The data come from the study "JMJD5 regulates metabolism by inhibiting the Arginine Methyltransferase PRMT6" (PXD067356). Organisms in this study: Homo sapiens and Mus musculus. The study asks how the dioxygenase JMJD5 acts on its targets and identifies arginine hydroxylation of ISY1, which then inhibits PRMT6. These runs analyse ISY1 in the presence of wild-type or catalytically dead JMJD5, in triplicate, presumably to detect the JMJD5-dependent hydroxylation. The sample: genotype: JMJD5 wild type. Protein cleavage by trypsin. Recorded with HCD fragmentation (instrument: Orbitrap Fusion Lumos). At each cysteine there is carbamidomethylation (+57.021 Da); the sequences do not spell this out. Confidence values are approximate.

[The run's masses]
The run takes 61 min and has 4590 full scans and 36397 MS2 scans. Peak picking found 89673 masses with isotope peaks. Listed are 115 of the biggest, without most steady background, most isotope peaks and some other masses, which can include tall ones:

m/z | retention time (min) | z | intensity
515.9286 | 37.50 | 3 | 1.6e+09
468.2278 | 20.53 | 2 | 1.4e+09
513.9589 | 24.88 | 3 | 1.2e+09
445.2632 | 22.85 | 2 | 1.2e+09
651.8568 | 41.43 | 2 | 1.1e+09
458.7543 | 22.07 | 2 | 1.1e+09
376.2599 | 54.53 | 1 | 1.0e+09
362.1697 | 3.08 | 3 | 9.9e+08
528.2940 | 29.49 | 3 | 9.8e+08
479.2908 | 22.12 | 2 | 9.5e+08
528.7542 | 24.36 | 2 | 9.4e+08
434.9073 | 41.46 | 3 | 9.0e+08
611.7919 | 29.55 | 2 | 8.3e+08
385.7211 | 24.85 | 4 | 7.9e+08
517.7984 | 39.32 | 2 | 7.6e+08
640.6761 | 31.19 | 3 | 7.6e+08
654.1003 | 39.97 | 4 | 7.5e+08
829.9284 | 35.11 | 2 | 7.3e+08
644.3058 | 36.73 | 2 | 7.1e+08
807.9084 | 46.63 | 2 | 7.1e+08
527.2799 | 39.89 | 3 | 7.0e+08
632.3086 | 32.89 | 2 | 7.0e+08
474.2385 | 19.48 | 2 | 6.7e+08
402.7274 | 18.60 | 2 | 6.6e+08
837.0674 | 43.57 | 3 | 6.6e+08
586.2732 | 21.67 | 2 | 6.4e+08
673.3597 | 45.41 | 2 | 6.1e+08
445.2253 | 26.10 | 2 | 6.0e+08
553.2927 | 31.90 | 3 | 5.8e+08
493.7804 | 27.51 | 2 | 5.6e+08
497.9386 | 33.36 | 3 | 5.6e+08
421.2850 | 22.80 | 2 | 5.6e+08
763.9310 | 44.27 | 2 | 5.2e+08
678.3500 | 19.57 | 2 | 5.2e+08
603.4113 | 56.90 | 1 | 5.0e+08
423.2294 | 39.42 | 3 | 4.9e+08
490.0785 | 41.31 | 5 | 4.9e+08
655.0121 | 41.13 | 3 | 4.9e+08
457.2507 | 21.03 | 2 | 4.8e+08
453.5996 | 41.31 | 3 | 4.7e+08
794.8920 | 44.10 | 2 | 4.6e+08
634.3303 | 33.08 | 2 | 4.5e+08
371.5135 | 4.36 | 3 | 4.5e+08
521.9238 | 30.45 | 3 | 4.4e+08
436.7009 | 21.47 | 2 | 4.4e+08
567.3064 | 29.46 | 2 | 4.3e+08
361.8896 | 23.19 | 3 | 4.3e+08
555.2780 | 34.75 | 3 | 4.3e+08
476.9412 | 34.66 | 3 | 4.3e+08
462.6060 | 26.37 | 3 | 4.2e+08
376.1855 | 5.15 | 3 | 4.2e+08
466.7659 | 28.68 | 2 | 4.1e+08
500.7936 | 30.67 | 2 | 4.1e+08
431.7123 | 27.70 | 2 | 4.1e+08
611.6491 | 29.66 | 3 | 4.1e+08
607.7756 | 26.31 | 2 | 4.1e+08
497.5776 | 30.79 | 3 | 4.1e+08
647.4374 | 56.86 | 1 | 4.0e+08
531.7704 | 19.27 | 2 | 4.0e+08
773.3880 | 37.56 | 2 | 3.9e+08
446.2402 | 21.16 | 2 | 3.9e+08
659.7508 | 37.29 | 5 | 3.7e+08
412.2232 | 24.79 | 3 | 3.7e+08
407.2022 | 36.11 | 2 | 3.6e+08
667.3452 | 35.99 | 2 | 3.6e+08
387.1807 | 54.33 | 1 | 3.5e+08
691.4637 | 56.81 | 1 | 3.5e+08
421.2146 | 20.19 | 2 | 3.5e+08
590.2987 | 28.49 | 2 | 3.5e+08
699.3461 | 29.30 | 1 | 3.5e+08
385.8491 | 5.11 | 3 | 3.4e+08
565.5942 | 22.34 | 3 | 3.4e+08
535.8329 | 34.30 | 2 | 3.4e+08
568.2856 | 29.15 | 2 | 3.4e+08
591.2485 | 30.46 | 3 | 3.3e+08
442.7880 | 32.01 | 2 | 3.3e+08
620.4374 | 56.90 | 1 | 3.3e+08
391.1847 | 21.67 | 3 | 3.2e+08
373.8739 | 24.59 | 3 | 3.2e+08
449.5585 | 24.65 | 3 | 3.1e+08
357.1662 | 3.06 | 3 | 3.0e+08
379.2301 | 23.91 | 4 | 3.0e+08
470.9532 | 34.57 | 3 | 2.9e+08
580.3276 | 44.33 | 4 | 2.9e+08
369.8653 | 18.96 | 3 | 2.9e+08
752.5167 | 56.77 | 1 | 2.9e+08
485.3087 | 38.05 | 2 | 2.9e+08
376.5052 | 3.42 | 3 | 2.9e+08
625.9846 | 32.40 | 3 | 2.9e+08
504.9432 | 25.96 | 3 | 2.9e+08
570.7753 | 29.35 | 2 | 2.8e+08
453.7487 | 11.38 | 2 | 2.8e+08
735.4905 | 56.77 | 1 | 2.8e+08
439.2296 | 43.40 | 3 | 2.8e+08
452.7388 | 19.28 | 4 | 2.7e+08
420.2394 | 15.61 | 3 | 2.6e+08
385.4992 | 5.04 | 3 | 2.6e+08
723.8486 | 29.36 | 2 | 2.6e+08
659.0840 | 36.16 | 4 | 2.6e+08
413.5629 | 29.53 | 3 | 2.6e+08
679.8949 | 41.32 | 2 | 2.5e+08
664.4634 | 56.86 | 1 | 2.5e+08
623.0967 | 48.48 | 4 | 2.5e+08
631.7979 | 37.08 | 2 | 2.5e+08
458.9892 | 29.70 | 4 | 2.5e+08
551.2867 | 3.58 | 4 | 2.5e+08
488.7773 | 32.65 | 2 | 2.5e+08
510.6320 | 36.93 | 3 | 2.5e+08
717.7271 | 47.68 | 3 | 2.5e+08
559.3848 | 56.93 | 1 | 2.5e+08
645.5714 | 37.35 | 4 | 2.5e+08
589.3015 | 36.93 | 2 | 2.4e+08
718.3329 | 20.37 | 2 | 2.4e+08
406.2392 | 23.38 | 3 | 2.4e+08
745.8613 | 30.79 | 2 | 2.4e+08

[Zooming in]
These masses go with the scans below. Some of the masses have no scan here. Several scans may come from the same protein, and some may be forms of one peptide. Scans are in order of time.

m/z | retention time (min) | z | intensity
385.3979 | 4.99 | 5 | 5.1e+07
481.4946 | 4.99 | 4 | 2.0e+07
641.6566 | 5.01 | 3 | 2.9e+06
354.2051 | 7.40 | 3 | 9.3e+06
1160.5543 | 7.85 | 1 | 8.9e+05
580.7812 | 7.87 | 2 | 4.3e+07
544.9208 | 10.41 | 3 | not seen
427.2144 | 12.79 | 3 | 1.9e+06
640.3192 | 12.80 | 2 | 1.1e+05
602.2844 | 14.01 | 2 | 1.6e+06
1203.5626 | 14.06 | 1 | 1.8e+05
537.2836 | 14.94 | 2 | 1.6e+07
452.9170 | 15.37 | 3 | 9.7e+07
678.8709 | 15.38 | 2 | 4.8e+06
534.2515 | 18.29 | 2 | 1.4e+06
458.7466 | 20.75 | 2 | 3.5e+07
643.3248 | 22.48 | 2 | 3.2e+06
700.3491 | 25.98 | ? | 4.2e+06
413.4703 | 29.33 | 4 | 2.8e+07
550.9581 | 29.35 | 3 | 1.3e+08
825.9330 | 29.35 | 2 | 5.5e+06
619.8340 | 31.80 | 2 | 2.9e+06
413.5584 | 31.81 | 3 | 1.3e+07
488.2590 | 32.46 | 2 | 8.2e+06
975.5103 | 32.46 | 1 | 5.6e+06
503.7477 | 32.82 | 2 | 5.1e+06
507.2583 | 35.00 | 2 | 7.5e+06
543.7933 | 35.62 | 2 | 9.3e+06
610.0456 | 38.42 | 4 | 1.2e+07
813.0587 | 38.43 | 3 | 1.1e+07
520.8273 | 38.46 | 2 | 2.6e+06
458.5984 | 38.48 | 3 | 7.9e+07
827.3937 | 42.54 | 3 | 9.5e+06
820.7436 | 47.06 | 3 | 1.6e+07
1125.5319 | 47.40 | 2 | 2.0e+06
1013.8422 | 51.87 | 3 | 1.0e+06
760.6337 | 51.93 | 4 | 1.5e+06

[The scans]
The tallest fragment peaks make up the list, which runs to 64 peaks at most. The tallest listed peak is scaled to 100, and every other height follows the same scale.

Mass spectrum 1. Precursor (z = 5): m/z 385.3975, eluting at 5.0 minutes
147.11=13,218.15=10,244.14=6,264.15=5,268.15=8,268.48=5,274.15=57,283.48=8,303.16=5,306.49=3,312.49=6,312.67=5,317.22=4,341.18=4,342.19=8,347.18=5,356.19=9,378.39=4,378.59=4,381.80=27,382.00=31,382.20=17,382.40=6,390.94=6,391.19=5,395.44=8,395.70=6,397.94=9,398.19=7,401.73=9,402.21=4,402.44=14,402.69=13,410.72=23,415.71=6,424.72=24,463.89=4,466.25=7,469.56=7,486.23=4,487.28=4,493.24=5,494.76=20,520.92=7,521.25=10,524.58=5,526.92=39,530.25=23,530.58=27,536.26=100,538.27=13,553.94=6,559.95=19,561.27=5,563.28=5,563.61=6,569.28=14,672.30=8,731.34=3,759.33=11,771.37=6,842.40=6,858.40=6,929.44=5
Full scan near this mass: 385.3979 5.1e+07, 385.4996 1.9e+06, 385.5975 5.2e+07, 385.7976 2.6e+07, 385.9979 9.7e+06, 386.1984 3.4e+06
What each peak is: 147.11: y1 | 218.15: y2 | 244.14: b2 | 283.48: b7+++ | 312.49: b8+++ | 312.67: b5++ | 317.22: y3 | 347.18: b6-H2O++ | 356.19: b6++ | 381.80: precursor-H2O^5 | 382.00: precursor-NH3^5 | 382.20: precursor-NH3^5 isotope | 382.40: precursor-NH3^5 2nd isotope | 401.73: y7++ | 415.71: b7-H2O++ | 424.72: b7++ | 466.25: y8++ | 469.56: b12+++ | 486.23: int(EERA) | 487.28: b4 | 493.24: b13+++ | 494.76: y9++ | 536.26: b14+++ | 538.27: y10++ | 561.27: b10++ | 569.28: b15+++
ID: SRSRHSHSGEERAEVAK, almost certain
Source protein: Cyclin-dependent kinase 13 (CDK13, Q14004)

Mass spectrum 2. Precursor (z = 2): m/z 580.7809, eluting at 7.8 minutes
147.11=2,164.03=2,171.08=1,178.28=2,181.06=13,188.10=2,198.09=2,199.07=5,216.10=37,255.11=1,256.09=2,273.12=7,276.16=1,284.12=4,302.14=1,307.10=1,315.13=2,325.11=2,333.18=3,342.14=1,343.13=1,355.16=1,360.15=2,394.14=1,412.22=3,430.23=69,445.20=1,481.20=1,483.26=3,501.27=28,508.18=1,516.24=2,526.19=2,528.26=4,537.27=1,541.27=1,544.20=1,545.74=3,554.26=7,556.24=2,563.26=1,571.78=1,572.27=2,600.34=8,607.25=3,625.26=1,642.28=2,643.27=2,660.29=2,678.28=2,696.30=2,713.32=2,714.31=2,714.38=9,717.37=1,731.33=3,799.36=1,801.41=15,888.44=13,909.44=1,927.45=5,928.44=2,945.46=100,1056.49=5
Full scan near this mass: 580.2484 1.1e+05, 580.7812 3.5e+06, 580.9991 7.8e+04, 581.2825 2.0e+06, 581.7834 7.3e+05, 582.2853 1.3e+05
What each peak is: 147.11: y1 | 188.10: a2 | 198.09: b2-H2O | 199.07: b2-NH3 | 216.10: b2 | 255.11: b3-H2O | 256.09: b3-NH3 | 273.12: b3 | 276.16: y2 | 284.12: int(PGE) | 333.18: y3 | 342.14: b4-H2O | 343.13: b4-NH3 | 355.16: int(APGE) | 360.15: b4 | 412.22: y4-H2O | 430.23: y4 | 483.26: y5-H2O | 501.27: y5 | 528.26: y11-H2O++ | 537.27: y11++ | 544.20: b6-NH3 | 571.78: precursor-H2O++ | 572.27: precursor-NH3++ | 600.34: y6 | 642.28: b7-H2O | 643.27: b7-NH3 | 660.29: b7 | 713.32: b8-H2O | 714.31: b8-NH3 | 714.38: y7 | 731.33: b8 | 801.41: y8 | 888.44: y9 | 927.45: y10-H2O | 928.44: y10-NH3 | 945.46: y10 | 1056.49: y11-NH3
ID: SQGSSNVAPGEK, almost certain
Source protein: a variant or close relative of Cyclin-dependent kinase 13 (CDK13, Q14004)

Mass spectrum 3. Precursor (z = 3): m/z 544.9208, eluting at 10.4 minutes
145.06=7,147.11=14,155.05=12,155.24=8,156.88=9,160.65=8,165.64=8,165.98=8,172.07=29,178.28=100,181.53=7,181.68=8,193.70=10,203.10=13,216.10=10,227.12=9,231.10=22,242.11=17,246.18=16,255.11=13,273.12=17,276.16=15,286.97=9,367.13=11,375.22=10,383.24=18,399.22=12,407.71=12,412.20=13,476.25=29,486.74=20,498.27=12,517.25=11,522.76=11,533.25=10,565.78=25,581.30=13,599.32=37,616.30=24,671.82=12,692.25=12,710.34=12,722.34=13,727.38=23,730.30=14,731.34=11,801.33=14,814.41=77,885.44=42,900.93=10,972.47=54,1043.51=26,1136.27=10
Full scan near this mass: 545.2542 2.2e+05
What each peak is: 147.11: y1 | 155.05: b2-NH3 | 172.07: b2 | 203.10: int(TE-CO) | 216.10: int(NT) | 231.10: int(TE) | 246.18: y2 | 255.11: b3-H2O | 273.12: b3 | 383.24: y3 | 407.71: y7++ | 486.74: y9++ | 498.27: y4 | 565.78: y11++ | 581.30: y5-H2O | 599.32: y5 | 616.30: y12++ | 671.82: y13-H2O++ | 710.34: y6-NH3 | 722.34: y14-H2O++ | 727.38: y6 | 730.30: b8-H2O | 731.34: y14++ | 801.33: b9-H2O | 814.41: y7 | 885.44: y8 | 972.47: y9 | 1043.51: y10
ID: GNTETSASASQTN(deam)HVK, almost certain
Source protein: Cyclin-dependent kinase 13 (CDK13, Q14004)

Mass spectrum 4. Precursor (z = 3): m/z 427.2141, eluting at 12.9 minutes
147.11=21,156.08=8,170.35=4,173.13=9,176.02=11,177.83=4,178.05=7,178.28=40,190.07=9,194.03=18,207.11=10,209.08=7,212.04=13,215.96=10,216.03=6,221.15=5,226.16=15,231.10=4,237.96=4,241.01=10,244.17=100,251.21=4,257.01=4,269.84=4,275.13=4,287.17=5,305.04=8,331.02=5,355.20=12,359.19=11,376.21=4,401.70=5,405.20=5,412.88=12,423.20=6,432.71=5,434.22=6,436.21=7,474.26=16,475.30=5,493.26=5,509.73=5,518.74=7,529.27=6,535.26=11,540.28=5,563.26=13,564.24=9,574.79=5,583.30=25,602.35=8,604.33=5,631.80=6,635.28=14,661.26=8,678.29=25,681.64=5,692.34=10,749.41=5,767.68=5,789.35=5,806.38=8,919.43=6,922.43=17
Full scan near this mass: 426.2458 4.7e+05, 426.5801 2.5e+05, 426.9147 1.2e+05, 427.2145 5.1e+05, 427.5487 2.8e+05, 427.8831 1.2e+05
What each peak is: 147.11: y1 | 226.16: y2-H2O | 231.10: int(TE) | 244.17: y2 | 355.20: y3-H2O | 359.19: y6++ | 434.22: b3 | 474.26: y4 | 493.26: y8-NH3++ | 509.73: b8-H2O++ | 518.74: b8++ | 529.27: int(REDK) | 535.26: a4 | 563.26: b4 | 564.24: int(YRED) | 583.30: y9++ | 602.35: y5 | 661.26: b5-NH3 | 678.29: b5 | 789.35: b6-NH3 | 806.38: b6
ID: (carb)-AYREDKTEPK, highly likely
Source protein: Cyclin-dependent kinase 13 (CDK13, Q14004)

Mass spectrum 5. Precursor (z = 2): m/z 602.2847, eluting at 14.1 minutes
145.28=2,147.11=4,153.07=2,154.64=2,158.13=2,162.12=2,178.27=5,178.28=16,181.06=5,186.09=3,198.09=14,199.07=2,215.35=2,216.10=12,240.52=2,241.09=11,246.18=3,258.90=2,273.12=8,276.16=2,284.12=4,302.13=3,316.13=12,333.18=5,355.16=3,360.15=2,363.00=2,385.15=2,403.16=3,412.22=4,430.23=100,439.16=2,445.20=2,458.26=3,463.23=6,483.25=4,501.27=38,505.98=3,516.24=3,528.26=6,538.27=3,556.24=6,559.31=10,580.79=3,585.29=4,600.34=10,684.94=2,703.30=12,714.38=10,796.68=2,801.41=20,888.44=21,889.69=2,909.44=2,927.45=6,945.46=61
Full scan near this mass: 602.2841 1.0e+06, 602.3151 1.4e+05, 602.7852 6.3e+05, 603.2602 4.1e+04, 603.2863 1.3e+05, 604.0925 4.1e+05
Compared with scan 2, the neutral mass is about 43.01 Da heavier. Recurring here: that scan's y3, y4, y5, y6, y7, y8, y9 and y10. Moved by the same mass: that scan's b3 to 316.13, b4 to 403.16, b7 to 703.30.
What each peak is: 147.11: y1 | 186.09: int(QG) | 241.09: b2-H2O | 273.12: int(QGS) | 284.12: int(PGE) | 316.13: b3 | 333.18: y3 | 355.16: int(APGE) | 385.15: b4-H2O | 403.16: b4 | 412.22: y4-H2O | 430.23: y4 | 483.25: y5-H2O | 501.27: y5 | 528.26: y11-H2O++ | 600.34: y6 | 703.30: b7 | 714.38: y7 | 801.41: y8 | 888.44: y9 | 927.45: y10-H2O | 945.46: y10
ID: (carb)-SQGSSNVAPGEK, highly likely
Source protein: a variant or close relative of Cyclin-dependent kinase 13 (CDK13, Q14004)

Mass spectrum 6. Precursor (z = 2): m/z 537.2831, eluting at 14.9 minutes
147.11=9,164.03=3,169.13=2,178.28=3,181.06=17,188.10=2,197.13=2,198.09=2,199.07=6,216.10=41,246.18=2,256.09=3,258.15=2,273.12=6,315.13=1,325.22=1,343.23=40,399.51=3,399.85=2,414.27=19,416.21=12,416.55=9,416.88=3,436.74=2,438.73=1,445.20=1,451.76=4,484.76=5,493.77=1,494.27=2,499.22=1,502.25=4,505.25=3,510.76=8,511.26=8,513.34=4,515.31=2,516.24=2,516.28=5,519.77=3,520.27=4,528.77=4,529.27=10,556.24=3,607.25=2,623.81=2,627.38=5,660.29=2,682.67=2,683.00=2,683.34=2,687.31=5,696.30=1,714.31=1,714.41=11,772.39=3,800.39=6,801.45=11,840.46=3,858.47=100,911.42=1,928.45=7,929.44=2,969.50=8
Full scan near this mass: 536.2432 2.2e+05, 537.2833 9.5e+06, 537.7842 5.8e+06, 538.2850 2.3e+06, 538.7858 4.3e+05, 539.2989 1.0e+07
What each peak is: 147.11: y1 | 169.13: int(PV-CO) | 188.10: a2 | 197.13: int(PV) | 198.09: b2-H2O | 199.07: b2-NH3 | 216.10: b2 | 246.18: y2 | 256.09: b3-NH3 | 273.12: b3 | 325.22: y3-H2O | 343.23: y3 | 414.27: y4 | 484.76: y10-H2O++ | 493.77: y10++ | 494.27: y10++ isotope | 513.34: y5 | 528.77: precursor-NH3++ | 627.38: y6 | 660.29: b7 | 714.31: b8-NH3 | 714.41: y7 | 801.45: y8 | 840.46: y9-H2O | 858.47: y9 | 969.50: y10-NH3
ID: SQGSSNVAPVK, almost certain
Source protein: Cyclin-dependent kinase 13 (CDK13, Q14004)

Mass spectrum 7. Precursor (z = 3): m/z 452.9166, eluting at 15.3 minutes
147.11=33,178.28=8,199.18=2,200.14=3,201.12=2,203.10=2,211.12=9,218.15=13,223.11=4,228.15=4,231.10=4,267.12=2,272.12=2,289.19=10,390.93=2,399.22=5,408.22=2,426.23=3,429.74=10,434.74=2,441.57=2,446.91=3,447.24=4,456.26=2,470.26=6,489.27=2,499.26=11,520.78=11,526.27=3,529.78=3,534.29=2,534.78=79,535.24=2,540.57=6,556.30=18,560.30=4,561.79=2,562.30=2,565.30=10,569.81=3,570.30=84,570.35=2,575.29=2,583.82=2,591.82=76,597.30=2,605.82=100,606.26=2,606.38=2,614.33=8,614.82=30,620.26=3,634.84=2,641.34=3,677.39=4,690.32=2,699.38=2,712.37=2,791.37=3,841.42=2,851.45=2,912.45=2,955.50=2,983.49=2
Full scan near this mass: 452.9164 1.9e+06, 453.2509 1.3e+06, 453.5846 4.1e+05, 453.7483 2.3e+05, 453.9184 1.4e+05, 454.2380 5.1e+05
What each peak is: 147.11: y1 | 200.14: y2-H2O | 201.12: y2-NH3 | 211.12: b2-NH3 | 218.15: y2 | 228.15: b2 | 272.12: int(AAE) | 289.19: y3 | 399.22: b8++ | 426.23: b9-NH3++ | 429.74: y9++ | 434.74: b9++ | 446.91: precursor-H2O+++ | 447.24: precursor-NH3+++ | 470.26: b10++ | 489.27: y5 | 499.26: b5 | 526.27: b11-NH3++ | 529.78: y11++ | 534.78: b11++ | 556.30: y12-H2O++ | 560.30: y6 | 561.79: b12-NH3++ | 565.30: y12++ | 570.30: b6 | 597.30: b13-NH3++ | 605.82: b13++ | 634.84: y13-NH3++ | 641.34: b7 | 699.38: y7-NH3 | 851.45: b9-NH3
ID: ARAAEAARAAEAAK, almost certain
Source protein: Cyclin-dependent kinase 13 (CDK13, Q14004)

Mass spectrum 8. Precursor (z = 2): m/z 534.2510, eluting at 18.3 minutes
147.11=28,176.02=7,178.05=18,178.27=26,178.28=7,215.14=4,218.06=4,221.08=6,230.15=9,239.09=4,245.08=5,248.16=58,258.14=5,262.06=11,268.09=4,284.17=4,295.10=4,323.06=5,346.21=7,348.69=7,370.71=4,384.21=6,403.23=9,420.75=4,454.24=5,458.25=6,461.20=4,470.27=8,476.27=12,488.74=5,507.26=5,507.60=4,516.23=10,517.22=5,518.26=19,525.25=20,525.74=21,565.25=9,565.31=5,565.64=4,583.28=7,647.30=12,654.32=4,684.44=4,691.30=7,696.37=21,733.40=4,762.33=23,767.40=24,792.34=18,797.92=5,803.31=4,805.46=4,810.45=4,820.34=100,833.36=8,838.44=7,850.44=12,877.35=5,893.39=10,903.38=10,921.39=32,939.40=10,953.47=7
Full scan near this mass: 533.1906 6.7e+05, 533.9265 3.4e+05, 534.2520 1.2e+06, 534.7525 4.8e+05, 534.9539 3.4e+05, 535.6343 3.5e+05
What each peak is: 147.11: y1 | 218.06: b2 | 230.15: y2-H2O | 248.16: y2 | 454.24: y8++ | 461.20: b8++ | 525.25: precursor-H2O++ | 525.74: precursor-NH3++ | 691.30: b6 | 792.34: a7 | 803.31: b7-NH3 | 820.34: b7 | 850.44: y7 | 893.39: a8 | 903.38: b8-H2O | 921.39: b8
ID: CGPRYGETK, highly likely
Source protein: Cyclin-dependent kinase 13 (CDK13, Q14004)

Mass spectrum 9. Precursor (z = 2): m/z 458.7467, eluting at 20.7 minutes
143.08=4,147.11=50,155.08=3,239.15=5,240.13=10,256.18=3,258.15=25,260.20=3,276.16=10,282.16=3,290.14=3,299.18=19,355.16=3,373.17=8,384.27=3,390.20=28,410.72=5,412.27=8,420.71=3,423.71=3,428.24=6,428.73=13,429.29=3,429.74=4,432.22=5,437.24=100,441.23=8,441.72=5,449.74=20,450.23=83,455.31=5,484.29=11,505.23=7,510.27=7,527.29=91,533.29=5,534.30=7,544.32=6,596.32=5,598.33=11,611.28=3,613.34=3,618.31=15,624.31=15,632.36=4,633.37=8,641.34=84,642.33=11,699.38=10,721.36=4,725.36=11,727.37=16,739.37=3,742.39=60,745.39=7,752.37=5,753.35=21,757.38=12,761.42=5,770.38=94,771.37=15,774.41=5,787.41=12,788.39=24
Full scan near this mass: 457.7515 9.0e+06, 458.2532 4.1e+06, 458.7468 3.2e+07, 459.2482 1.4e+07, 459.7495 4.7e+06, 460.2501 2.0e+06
What each peak is: 143.08: b1 | 147.11: y1 | 258.15: y2-H2O | 276.16: y2 | 282.16: b2-NH3 | 299.18: b2 | 373.17: y3-NH3 | 384.27: a3 | 390.20: y3 | 412.27: b3 | 449.74: precursor-H2O++ | 450.23: precursor-NH3++ | 505.23: y4 | 510.27: b4-NH3 | 527.29: b4 | 613.34: a5 | 618.31: y5 | 624.31: b5-NH3 | 641.34: b5 | 742.39: a6 | 752.37: b6-H2O | 753.35: b6-NH3 | 757.38: y6-NH3 | 770.38: b6 | 774.41: y6
ID: (carb)-VRLDNEK, highly likely
Source protein: Cyclin-dependent kinase 13 (CDK13, Q14004) (or a close relative)

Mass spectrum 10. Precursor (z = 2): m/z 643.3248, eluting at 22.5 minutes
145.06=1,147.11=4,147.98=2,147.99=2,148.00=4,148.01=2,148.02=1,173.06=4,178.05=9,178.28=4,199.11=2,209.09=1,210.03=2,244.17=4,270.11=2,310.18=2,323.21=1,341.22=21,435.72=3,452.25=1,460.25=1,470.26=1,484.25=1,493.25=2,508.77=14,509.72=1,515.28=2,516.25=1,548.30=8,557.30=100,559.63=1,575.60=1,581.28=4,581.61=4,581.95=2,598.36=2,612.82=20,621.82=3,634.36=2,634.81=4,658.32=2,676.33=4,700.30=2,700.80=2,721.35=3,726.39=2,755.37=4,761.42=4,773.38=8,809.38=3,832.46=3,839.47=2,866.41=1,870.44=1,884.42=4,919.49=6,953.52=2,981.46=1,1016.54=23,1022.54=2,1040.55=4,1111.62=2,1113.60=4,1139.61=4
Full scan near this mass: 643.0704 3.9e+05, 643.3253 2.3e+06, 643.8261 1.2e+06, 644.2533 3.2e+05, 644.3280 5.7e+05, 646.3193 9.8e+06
What each peak is: 145.06: a1 | 147.11: y1 | 173.06: b1 | 244.17: y2 | 270.11: b2 | 323.21: y3-H2O | 341.22: y3 | 452.25: y4-H2O | 460.25: y8++ | 470.26: y4 | 508.77: y9++ | 516.25: int(PPSAY) | 548.30: y10-H2O++ | 557.30: y10++ | 598.36: y5 | 634.81: precursor-NH3++ | 676.33: int(PSAYKE) | 761.42: y6 | 832.46: y7 | 919.49: y8 | 1016.54: y9 | 1113.60: y10
ID: (carb)-EPPSAYKEPPK, highly likely
Source protein: Cyclin-dependent kinase 13 (CDK13, Q14004)

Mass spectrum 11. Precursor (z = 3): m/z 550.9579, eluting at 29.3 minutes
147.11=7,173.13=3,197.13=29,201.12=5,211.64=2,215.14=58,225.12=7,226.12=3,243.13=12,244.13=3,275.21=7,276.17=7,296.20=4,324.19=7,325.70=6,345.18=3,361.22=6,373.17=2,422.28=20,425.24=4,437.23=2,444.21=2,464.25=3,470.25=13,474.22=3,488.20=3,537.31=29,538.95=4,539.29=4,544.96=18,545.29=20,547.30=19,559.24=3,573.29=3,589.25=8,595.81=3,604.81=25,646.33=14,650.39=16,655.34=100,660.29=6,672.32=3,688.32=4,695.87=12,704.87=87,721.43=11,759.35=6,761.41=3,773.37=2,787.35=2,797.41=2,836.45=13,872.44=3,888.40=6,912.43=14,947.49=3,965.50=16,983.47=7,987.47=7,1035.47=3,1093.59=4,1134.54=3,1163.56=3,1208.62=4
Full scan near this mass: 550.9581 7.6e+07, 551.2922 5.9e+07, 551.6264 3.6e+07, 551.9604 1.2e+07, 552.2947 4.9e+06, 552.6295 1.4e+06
What each peak is: 147.11: y1 | 173.13: int(VT-CO) | 201.12: int(VT) | 211.64: y3++ | 215.14: a2 | 225.12: b2-H2O | 243.13: b2 | 244.13: int(DK) | 275.21: y2 | 276.17: int(FK) | 324.19: b3-H2O | 325.70: y5++ | 345.18: int(TDK) | 361.22: y6++ | 373.17: int(DKE) | 422.28: y3 | 425.24: b4-H2O | 437.23: y11+++ | 444.21: int(KEDA) | 470.25: y12+++ | 474.22: int(TDKE) | 488.20: int(DKED) | 537.31: y4 | 544.96: precursor-H2O+++ | 545.29: precursor-H2O+++ isotope | 547.30: y9++ | 595.81: y10-H2O++ | 604.81: y10++ | 646.33: y11-H2O++ | 650.39: y5 | 655.34: y11++ | 695.87: y12-H2O++ | 704.87: y12++ | 721.43: y6 | 761.41: y13++ | 797.41: b7-H2O | 836.45: y7 | 912.43: b8-H2O | 947.49: y8-H2O | 965.50: y8 | 983.47: b9-H2O | 1093.59: y9 | 1208.62: y10
ID: EIVTDKEDALDFKK, almost certain
Source protein: Cyclin-dependent kinase 13 (CDK13, Q14004)

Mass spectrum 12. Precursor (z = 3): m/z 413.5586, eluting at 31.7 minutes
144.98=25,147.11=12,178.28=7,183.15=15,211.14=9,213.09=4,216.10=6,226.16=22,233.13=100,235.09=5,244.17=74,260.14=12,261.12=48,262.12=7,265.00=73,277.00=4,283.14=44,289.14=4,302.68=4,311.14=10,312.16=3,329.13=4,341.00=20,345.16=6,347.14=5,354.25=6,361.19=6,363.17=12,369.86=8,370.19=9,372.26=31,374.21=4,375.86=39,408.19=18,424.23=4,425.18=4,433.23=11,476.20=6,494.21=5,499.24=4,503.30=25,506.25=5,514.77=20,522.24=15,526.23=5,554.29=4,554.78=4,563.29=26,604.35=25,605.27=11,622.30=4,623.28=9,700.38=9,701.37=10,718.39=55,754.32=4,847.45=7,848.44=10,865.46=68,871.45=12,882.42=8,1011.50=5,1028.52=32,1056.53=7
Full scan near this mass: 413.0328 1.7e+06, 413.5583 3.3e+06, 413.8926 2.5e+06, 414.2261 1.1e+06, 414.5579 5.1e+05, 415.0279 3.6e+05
What each peak is: 147.11: y1 | 183.15: a2 | 211.14: b2 | 216.10: int(NT) | 226.16: y2-H2O | 233.13: int(PY-CO) | 244.17: y2 | 260.14: int(MK) | 261.12: int(PY) | 262.12: int(FN) | 283.14: int(YF-CO) | 302.68: y5++ | 311.14: int(YF) | 329.13: int(NTM-H2O) | 345.16: int(FNT-H2O) | 347.14: int(NTM) | 354.25: y3-H2O | 361.19: int(TMK) | 363.17: int(FNT) | 372.26: y3 | 374.21: b3 | 375.86: y9+++ | 408.19: int(PYF) | 424.23: y7-H2O++ | 425.18: int(YFN) | 433.23: y7++ | 494.21: int(FNTM) | 503.30: y4 | 506.25: y8-NH3++ | 514.77: y8++ | 522.24: int(PYFN) | 526.23: int(YFNT) | 554.29: y9-H2O++ | 554.78: y9-NH3++ | 563.29: y9++ | 604.35: y5 | 623.28: int(PYFNT) | 700.38: y6-H2O | 701.37: y6-NH3 | 718.39: y6 | 754.32: int(PYFNTM) | 847.45: y7-H2O | 848.44: y7-NH3 | 865.46: y7 | 1011.50: y8-NH3 | 1028.52: y8
ID: LPYFNTMKPK, almost certain
Source protein: Cyclin-dependent kinase 13 (CDK13, Q14004) (or a close relative)

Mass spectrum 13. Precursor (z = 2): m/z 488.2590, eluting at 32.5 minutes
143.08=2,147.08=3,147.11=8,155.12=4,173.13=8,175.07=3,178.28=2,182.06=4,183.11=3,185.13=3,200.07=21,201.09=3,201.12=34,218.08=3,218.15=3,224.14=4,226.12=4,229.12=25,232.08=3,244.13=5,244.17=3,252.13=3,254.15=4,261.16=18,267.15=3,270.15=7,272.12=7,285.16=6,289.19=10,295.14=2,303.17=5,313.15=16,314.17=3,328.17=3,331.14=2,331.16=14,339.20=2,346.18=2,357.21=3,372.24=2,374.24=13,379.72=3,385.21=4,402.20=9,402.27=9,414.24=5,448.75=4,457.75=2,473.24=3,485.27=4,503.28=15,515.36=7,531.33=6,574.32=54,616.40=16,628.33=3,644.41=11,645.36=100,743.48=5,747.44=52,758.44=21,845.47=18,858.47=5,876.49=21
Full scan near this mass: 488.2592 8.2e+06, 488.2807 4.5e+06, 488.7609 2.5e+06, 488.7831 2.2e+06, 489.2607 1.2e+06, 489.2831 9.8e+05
What each peak is: 143.08: int(AA) | 147.11: y1 | 173.13: int(SL-CO) | 183.11: int(SL-H2O) | 185.13: int(LA) | 200.07: b2-H2O | 201.09: int(AE) | 201.12: int(SL) | 218.08: b2 | 244.13: y2-NH3 | 261.16: y2 | 272.12: int(AAE) | 303.17: a3 | 313.15: b3-H2O | 314.17: int(AEL) | 331.16: b3 | 357.21: y3-NH3 | 374.24: y3 | 379.72: y7++ | 385.21: int(LAAE) | 402.20: b4 | 414.24: y8-H2O++ | 473.24: b5 | 485.27: y4-H2O | 503.28: y4 | 574.32: y5 | 628.33: y6-NH3 | 645.36: y6 | 758.44: y7 | 845.47: y8
ID: (carb)-SSLAAELNK, highly likely
Source protein: Cyclin-dependent kinase 13 (CDK13, Q14004)

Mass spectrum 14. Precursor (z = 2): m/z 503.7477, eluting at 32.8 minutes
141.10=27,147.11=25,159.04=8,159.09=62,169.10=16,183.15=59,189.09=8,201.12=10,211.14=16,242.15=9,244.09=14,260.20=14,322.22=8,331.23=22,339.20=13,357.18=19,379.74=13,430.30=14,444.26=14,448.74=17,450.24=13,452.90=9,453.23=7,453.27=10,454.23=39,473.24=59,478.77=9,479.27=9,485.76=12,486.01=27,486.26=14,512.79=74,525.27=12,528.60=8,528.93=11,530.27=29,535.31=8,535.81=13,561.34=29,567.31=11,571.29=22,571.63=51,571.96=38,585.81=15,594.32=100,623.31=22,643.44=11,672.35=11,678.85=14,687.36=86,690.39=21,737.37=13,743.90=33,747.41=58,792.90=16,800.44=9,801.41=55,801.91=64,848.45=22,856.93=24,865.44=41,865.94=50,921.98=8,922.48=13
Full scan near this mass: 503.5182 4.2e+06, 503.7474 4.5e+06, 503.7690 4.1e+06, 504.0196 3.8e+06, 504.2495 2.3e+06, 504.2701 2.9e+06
What each peak is: 147.11: y1 | 159.04: b1 | 260.20: y2 | 331.23: y3 | 430.30: y4 | 561.34: y5 | 690.39: y6 | 747.41: y7 | 848.45: y8
ID: (carb)-DTGEMVALK, about even
Source protein: Cyclin-dependent kinase 13 (CDK13, Q14004), if the peptide is right

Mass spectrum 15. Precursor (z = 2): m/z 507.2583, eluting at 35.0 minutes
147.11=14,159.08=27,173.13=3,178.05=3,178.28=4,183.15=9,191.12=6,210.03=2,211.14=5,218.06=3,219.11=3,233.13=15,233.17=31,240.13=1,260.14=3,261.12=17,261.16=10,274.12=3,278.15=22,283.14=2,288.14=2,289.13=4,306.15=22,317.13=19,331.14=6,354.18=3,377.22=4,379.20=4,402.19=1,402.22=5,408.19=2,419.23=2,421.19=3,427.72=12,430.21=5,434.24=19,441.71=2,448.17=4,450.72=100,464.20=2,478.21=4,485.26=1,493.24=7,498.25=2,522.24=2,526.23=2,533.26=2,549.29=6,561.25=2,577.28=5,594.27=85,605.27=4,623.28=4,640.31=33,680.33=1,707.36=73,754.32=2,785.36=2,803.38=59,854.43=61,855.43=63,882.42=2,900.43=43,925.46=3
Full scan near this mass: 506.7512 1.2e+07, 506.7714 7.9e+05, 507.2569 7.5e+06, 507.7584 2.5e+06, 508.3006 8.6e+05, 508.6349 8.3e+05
Against scan 12, this peptide measures about 225.15 Da lighter. The peaks in common include that scan's b2 and y1. Moved by the same mass: scan 12's y4 to 278.15 (y2 here), y5 to 379.20 (y3 here), y6 to 493.24 (y4 here), y7 to 640.31 (y5 here), y8 to 803.38 (y6 here).
What each peak is: 147.11: y1 | 183.15: a2 | 211.14: b2 | 260.14: y2-H2O | 261.12: y2-NH3 | 278.15: y2 | 379.20: y3 | 402.19: y6++ | 408.19: int(PYF) | 441.71: y7-H2O++ | 450.72: y7++ | 493.24: y4 | 522.24: int(PYFN) | 526.23: int(YFNT) | 623.28: y5-NH3 | 640.31: y5 | 754.32: int(PYFNTM) | 785.36: y6-H2O | 803.38: y6 | 882.42: y7-H2O | 900.43: y7
ID: LPYFNTMK, almost certain
Source protein: Cyclin-dependent kinase 13 (CDK13, Q14004) (or a close relative)

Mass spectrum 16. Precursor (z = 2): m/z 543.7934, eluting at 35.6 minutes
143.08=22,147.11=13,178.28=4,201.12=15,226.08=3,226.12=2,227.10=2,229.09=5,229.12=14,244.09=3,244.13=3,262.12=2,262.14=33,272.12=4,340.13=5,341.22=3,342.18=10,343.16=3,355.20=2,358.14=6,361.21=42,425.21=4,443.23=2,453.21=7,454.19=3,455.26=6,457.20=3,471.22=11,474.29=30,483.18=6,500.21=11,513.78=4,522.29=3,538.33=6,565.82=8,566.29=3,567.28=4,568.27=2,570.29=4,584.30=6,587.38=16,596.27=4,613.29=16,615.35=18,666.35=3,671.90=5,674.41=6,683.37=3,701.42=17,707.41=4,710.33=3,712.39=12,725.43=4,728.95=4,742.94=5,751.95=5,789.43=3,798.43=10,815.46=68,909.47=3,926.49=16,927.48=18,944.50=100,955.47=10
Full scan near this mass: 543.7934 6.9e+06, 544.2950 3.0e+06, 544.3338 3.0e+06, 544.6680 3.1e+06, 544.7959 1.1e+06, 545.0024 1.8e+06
What each peak is: 143.08: b1 | 147.11: y1 | 226.08: int(EN-H2O) | 229.09: int(NN) | 244.09: int(EN) | 244.13: a2 | 262.14: y2 | 272.12: b2 | 340.13: int(ENN-H2O) | 341.22: int(NLI) | 342.18: int(NNL) | 358.14: int(ENN) | 361.21: y3 | 455.26: int(NNLI) | 471.22: int(ENNL) | 474.29: y4 | 483.18: b4-NH3 | 500.21: b4 | 587.38: y5 | 596.27: b5-NH3 | 613.29: b5 | 701.42: y6 | 798.43: y7-NH3 | 815.46: y7 | 926.49: y8-H2O | 927.48: y8-NH3 | 944.50: y8
ID: (carb)-VENNLIVDK, more likely than not
Source protein: Cyclin-dependent kinase 13 (CDK13, Q14004), if the peptide is right

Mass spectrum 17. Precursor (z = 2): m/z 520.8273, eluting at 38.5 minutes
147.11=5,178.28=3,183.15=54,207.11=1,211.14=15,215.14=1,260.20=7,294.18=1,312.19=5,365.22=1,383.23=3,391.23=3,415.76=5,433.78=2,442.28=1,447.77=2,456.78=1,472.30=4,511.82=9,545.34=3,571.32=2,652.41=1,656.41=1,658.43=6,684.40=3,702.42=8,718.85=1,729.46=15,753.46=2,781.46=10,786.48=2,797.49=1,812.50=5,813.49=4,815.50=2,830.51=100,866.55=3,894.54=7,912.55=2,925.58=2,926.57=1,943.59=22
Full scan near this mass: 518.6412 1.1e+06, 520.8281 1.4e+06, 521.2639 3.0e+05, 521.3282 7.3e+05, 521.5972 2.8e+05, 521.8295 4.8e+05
What each peak is: 147.11: y1 | 183.15: a2 | 211.14: b2 | 215.14: int(IT) | 260.20: y2 | 294.18: b3-H2O | 312.19: b3 | 365.22: b4-H2O | 383.23: b4 | 391.23: b7++ | 415.76: y7++ | 442.28: int(TAIR) | 447.77: b8++ | 472.30: y8++ | 511.82: precursor-H2O++ | 545.34: y4 | 652.41: b6 | 658.43: y5 | 729.46: y6 | 753.46: a7 | 781.46: b7 | 812.50: y7-H2O | 813.49: y7-NH3 | 830.51: y7 | 866.55: a8 | 894.54: b8 | 925.58: y8-H2O | 926.57: y8-NH3 | 943.59: y8
ID: PITAIREIK, more likely than not; else PITALREIK, less likely
Source protein: Cyclin-dependent kinase 13 (CDK13, Q14004) (or a close relative)

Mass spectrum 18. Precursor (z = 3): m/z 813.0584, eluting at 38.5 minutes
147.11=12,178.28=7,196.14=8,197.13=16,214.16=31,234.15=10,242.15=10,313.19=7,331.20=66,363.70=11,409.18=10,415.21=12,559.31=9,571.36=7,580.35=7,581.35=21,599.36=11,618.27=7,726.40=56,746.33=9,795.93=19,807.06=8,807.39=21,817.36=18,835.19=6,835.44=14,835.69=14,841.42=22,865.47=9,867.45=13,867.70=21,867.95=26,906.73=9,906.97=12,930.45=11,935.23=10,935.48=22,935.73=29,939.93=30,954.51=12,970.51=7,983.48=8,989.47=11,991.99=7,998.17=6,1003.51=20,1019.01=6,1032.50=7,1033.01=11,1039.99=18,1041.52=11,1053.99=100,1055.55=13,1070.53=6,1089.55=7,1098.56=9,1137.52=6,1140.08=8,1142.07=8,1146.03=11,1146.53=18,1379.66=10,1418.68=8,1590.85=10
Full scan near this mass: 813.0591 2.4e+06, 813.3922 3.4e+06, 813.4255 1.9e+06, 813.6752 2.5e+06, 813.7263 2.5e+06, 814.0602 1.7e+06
What each peak is: 147.11: y1 | 234.15: y2 | 313.19: y3-H2O | 331.20: y3 | 409.18: b7++ | 559.31: y5 | 618.27: b5 | 746.33: b6 | 807.06: precursor-H2O+++ | 807.39: precursor-NH3+++ | 817.36: b7 | 930.45: b8 | 939.93: b15++ | 989.47: b16++ | 1053.99: b17++ | 1137.52: b19-NH3++ | 1146.03: b19++ | 1146.53: b19++ isotope | 1379.66: y11
ID: RCTAEQALQCEFLRDVEPSK, almost certain
Source protein: Cyclin-dependent kinase 13 (CDK13, Q14004)

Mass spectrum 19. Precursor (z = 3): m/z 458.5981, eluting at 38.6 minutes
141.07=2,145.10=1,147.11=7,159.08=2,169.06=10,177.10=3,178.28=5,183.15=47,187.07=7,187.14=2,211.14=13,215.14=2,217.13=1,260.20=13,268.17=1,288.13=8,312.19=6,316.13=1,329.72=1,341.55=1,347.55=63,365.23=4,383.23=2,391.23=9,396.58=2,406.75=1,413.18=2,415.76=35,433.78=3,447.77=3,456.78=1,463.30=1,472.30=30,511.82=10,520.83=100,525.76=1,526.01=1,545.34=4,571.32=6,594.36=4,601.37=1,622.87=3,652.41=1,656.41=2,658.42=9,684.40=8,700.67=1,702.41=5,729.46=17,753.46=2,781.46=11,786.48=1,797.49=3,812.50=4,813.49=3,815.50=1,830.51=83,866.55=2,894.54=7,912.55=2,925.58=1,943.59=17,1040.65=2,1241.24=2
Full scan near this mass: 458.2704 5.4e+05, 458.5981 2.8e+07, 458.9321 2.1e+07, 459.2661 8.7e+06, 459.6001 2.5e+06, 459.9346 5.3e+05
What each peak is: 147.11: y1 | 159.08: a2 | 169.06: b2-H2O | 183.15: int(PI-CO) | 187.07: b2 | 187.14: int(IT-CO) | 211.14: int(PI) | 215.14: int(IT) | 260.20: y2 | 312.19: int(PIT) | 316.13: b3-H2O | 329.72: y5++ | 347.55: y9+++ | 365.23: y6++ | 383.23: int(PITA) | 396.58: y10+++ | 406.75: y7-H2O++ | 413.18: b4-H2O | 415.76: y7++ | 463.30: y8-H2O++ | 472.30: y8++ | 511.82: y9-H2O++ | 520.83: y9++ | 545.34: y4 | 594.36: y10++ | 622.87: y11++ | 652.41: int(PITALR) | 658.42: y5 | 729.46: y6 | 812.50: y7-H2O | 813.49: y7-NH3 | 830.51: y7 | 925.58: y8-H2O | 943.59: y8 | 1040.65: y9
ID: EGFPITALREIK, about even; else EGFPITAIREIK, about even
Source protein: Cyclin-dependent kinase 13 (CDK13, Q14004) (or a close relative)

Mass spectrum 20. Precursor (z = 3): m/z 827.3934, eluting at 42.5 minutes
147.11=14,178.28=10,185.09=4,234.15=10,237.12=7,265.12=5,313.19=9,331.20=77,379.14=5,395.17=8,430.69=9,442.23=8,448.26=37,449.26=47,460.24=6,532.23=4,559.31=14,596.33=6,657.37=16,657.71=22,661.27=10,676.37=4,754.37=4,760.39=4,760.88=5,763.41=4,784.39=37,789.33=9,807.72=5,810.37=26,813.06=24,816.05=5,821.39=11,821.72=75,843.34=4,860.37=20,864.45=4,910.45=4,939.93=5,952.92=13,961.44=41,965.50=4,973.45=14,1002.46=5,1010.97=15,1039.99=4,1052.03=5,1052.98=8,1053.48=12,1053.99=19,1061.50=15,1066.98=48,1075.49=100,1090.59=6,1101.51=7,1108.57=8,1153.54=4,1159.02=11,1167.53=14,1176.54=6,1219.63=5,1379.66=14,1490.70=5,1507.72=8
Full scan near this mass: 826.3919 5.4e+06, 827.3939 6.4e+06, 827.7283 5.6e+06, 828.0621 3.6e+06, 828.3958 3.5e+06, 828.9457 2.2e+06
Relative to scan 18, this peptide measures about 43.01 Da heavier. Shared peaks include that scan's y1, y2, y3, y5 and y11. Moved by the same mass, divided by the ion's charge: that scan's b5 to 661.27, b6 to 789.33, b7 to 860.37, b7++ to 430.69, b8 to 973.45.
What each peak is: 147.11: y1 | 185.09: int(PS) | 234.15: y2 | 313.19: y3-H2O | 331.20: y3 | 395.17: b6++ | 430.69: b7++ | 442.23: y4-H2O | 460.24: y4 | 532.23: b4 | 559.31: y5 | 661.27: b5 | 754.37: y12++ | 789.33: b6 | 821.39: precursor-H2O+++ | 821.72: precursor-NH3+++ | 843.34: b7-NH3 | 860.37: b7 | 910.45: y15++ | 952.92: b15-NH3++ | 961.44: b15++ | 973.45: b8 | 1002.46: b16-NH3++ | 1010.97: b16++ | 1066.98: b17-NH3++ | 1075.49: b17++ | 1090.59: y9 | 1101.51: b9 | 1159.02: b19-NH3++ | 1167.53: b19++ | 1219.63: y10 | 1379.66: y11 | 1490.70: y12-NH3 | 1507.72: y12
ID: (carb)-RCTAEQALQCEFLRDVEPSK, about even
Source protein: Cyclin-dependent kinase 13 (CDK13, Q14004), if the peptide is right

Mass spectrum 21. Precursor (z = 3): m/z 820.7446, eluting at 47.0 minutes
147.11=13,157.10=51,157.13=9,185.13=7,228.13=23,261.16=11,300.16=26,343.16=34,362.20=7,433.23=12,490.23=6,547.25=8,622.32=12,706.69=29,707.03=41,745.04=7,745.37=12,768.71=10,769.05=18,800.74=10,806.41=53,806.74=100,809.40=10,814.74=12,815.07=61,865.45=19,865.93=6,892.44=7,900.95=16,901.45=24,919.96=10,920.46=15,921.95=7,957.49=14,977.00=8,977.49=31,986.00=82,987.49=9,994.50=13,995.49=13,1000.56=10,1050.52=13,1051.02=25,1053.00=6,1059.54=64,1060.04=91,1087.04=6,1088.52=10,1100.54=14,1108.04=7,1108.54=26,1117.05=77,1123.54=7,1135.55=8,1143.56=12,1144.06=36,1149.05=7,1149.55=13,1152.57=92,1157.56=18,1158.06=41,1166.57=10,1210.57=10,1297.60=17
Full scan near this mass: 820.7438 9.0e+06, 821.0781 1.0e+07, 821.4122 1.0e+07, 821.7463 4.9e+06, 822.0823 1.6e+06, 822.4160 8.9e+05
What each peak is: 147.11: y1 | 157.10: b1 | 157.13: int(LA-CO) | 185.13: int(LA) | 228.13: b2 | 261.16: y2 | 343.16: b3 | 362.20: y3 | 433.23: y7++ | 490.23: b4 | 547.25: b5 | 622.32: y5 | 706.69: y18+++ | 707.03: y18+++ isotope | 745.04: y19+++ | 745.37: y19+++ isotope | 768.71: y20+++ | 769.05: y20+++ isotope | 814.74: precursor-H2O+++ | 815.07: precursor-NH3+++ | 865.45: y7 | 892.44: y15-NH3++ | 900.95: y15++ | 901.45: y15++ isotope | 919.96: b16++ | 920.46: b16++ isotope | 957.49: y16++ | 977.00: y17-H2O++ | 977.49: y17-NH3++ | 986.00: y17++ | 994.50: y8 | 995.49: y8 isotope | 1000.56: b9 | 1050.52: y18-H2O++ | 1051.02: y18-NH3++ | 1059.54: y18++ | 1060.04: y18++ isotope | 1100.54: b19++ | 1108.04: y19-H2O++ | 1108.54: y19-NH3++ | 1117.05: y19++ | 1123.54: y9 | 1143.56: y20-H2O++ | 1144.06: y20-NH3++ | 1149.05: b20-NH3++ | 1149.55: b20-NH3++ isotope | 1152.57: y20++ | 1157.56: b20++ | 1158.06: b20++ isotope | 1210.57: y10 | 1297.60: y11
ID: (carb)-LADFGLARLYSSEESRPYTNK, highly likely
Source protein: Cyclin-dependent kinase 13 (CDK13, Q14004)

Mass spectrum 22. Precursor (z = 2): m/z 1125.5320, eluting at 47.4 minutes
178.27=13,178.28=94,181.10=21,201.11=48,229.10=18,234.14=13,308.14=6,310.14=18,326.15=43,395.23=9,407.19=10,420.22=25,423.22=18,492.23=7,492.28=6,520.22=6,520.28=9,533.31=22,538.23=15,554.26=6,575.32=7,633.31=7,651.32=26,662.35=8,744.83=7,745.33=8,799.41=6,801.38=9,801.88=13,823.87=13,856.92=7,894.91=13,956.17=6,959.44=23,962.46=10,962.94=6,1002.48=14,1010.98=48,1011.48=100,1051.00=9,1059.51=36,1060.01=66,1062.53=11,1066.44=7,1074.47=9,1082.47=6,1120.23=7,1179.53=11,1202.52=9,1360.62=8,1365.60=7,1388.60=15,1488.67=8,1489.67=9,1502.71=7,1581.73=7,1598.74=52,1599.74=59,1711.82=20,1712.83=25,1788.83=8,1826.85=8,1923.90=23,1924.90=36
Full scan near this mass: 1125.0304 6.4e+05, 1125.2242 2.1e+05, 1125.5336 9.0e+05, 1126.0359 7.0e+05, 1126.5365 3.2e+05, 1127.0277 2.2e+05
What each peak is: 201.11: a2 | 229.10: b2 | 234.14: y2 | 308.14: b3-H2O | 310.14: int(PPD) | 326.15: b3 | 407.19: int(PPPD) | 420.22: y3 | 423.22: int(PPDL) | 520.22: b5-H2O | 520.28: int(PPPDL) | 533.31: y4 | 538.23: b5 | 633.31: b6-H2O | 651.32: b6 | 662.35: y5 | 799.41: y6 | 959.44: y7 | 962.46: y15++ | 1002.48: y16-NH3++ | 1010.98: y16++ | 1011.48: y16++ isotope | 1051.00: y17-NH3++ | 1059.51: y17++ | 1060.01: y17++ isotope | 1074.47: y8 | 1202.52: y9 | 1388.60: y10 | 1598.74: y12 | 1599.74: y12 isotope | 1711.82: y13 | 1712.83: y13 isotope | 1826.85: y14 | 1923.90: y15 | 1924.90: y15 isotope
ID: MPPPDLPLWQDCHELWSK via the M+1 peak, almost certain
Source protein: Cyclin-dependent kinase 13 (CDK13, Q14004)

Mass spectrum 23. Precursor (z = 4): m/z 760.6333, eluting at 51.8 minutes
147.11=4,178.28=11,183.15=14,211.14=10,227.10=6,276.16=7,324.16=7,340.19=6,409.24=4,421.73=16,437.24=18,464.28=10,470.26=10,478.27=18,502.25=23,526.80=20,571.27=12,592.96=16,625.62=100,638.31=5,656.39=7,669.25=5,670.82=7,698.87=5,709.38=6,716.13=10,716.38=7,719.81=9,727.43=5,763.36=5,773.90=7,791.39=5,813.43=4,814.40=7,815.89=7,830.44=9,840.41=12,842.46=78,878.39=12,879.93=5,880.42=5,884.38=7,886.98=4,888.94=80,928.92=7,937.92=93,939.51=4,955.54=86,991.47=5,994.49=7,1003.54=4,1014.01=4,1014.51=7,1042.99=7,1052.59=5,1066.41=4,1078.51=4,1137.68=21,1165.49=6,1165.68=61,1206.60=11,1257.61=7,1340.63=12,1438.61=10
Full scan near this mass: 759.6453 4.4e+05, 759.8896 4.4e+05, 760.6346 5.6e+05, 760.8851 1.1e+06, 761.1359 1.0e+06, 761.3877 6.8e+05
What each peak is: 147.11: y1 | 183.15: int(LP-CO) | 211.14: int(LP) | 227.10: int(PE) | 276.16: y2 | 324.16: int(PPE) | 340.19: int(PEL) | 421.73: b7++ | 437.24: int(LPPE) | 478.27: b8++ | 502.25: y4 | 526.80: b9++ | 571.27: y5-H3PO4 | 625.62: y17+++ | 656.39: b5 | 669.25: y5 | 670.82: y13-H3PO4++ | 719.81: y13++ | 727.43: b6 | 840.41: y16-H3PO4++ | 842.46: b7 | 884.38: y7 | 888.94: y17-H3PO4++ | 928.92: y17-H2O++ | 937.92: y17++ | 955.54: b8 | 1014.51: y9-H3PO4 | 1042.99: y19++ | 1052.59: b9 | 1137.68: a10 | 1165.68: b10 | 1340.63: y13-H3PO4 | 1438.61: y13
ID: LRCLLADLPLPPELPGGDDLSKS(ph)PEEK, almost certain
Source protein: Cyclin-dependent kinase 13 (CDK13, Q14004)

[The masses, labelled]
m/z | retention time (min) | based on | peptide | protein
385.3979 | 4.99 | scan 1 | SRSRHSHSGEERAEVAK | CDK13
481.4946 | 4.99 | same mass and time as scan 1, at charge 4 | SRSRHSHSGEERAEVAK | CDK13
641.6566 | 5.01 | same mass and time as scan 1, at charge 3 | SRSRHSHSGEERAEVAK | CDK13
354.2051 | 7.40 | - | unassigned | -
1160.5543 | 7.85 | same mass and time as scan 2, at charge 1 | SQGSSNVAPGEK | a variant or close relative of CDK13
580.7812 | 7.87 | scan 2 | SQGSSNVAPGEK | a variant or close relative of CDK13
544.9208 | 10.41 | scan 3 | GNTETSASASQTN(deam)HVK | CDK13
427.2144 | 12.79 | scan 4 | (carb)-AYREDKTEPK | CDK13
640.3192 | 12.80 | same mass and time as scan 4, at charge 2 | (carb)-AYREDKTEPK | CDK13
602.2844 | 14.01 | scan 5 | (carb)-SQGSSNVAPGEK | a variant or close relative of CDK13
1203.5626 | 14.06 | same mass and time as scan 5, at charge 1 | (carb)-SQGSSNVAPGEK | a variant or close relative of CDK13
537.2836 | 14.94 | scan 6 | SQGSSNVAPVK | CDK13
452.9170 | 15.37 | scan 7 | ARAAEAARAAEAAK | CDK13
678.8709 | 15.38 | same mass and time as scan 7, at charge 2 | ARAAEAARAAEAAK | CDK13
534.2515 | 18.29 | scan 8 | CGPRYGETK | CDK13
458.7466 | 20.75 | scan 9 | (carb)-VRLDNEK | CDK13 (or a close relative)
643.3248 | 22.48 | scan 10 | (carb)-EPPSAYKEPPK | CDK13
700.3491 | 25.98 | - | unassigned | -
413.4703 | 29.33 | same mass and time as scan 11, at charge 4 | EIVTDKEDALDFKK | CDK13
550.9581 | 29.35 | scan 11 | EIVTDKEDALDFKK | CDK13
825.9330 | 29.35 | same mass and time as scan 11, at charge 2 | EIVTDKEDALDFKK | CDK13
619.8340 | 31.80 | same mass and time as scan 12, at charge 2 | LPYFNTMKPK | CDK13 (or a close relative)
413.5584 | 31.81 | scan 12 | LPYFNTMKPK | CDK13 (or a close relative)
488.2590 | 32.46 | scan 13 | (carb)-SSLAAELNK | CDK13
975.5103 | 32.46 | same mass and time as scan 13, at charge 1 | (carb)-SSLAAELNK | CDK13
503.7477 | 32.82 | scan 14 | (carb)-DTGEMVALK (only a guess) | CDK13, if the peptide is right
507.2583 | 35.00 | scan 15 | LPYFNTMK | CDK13 (or a close relative)
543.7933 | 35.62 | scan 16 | (carb)-VENNLIVDK (uncertain) | CDK13, if the peptide is right
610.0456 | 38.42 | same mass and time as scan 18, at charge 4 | RCTAEQALQCEFLRDVEPSK | CDK13
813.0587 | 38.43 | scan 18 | RCTAEQALQCEFLRDVEPSK | CDK13
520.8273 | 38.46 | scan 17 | PITAIREIK (I or L uncertain) | CDK13 (or a close relative)
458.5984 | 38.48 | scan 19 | EGFPITALREIK (I or L uncertain) | CDK13 (or a close relative)
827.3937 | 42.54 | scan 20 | (carb)-RCTAEQALQCEFLRDVEPSK (uncertain) | CDK13, if the peptide is right
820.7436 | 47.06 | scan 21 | (carb)-LADFGLARLYSSEESRPYTNK | CDK13
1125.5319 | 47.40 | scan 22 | MPPPDLPLWQDCHELWSK via the M+1 peak | CDK13
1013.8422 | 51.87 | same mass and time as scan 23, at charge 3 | LRCLLADLPLPPELPGGDDLSKS(ph)PEEK | CDK13
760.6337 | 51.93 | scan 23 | LRCLLADLPLPPELPGGDDLSKS(ph)PEEK | CDK13

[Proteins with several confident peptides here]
- Scans 1, 2, 3, 4, 5, 6, 7, 8, 9, 10, 11, 12, 13, 15, 17, 18, 19, 21, 22 and 23: 19 peptides of Cyclin-dependent kinase 13 (CDK13, Q14004) or of its close relatives. Scans 14, 16 and 20 may belong here too.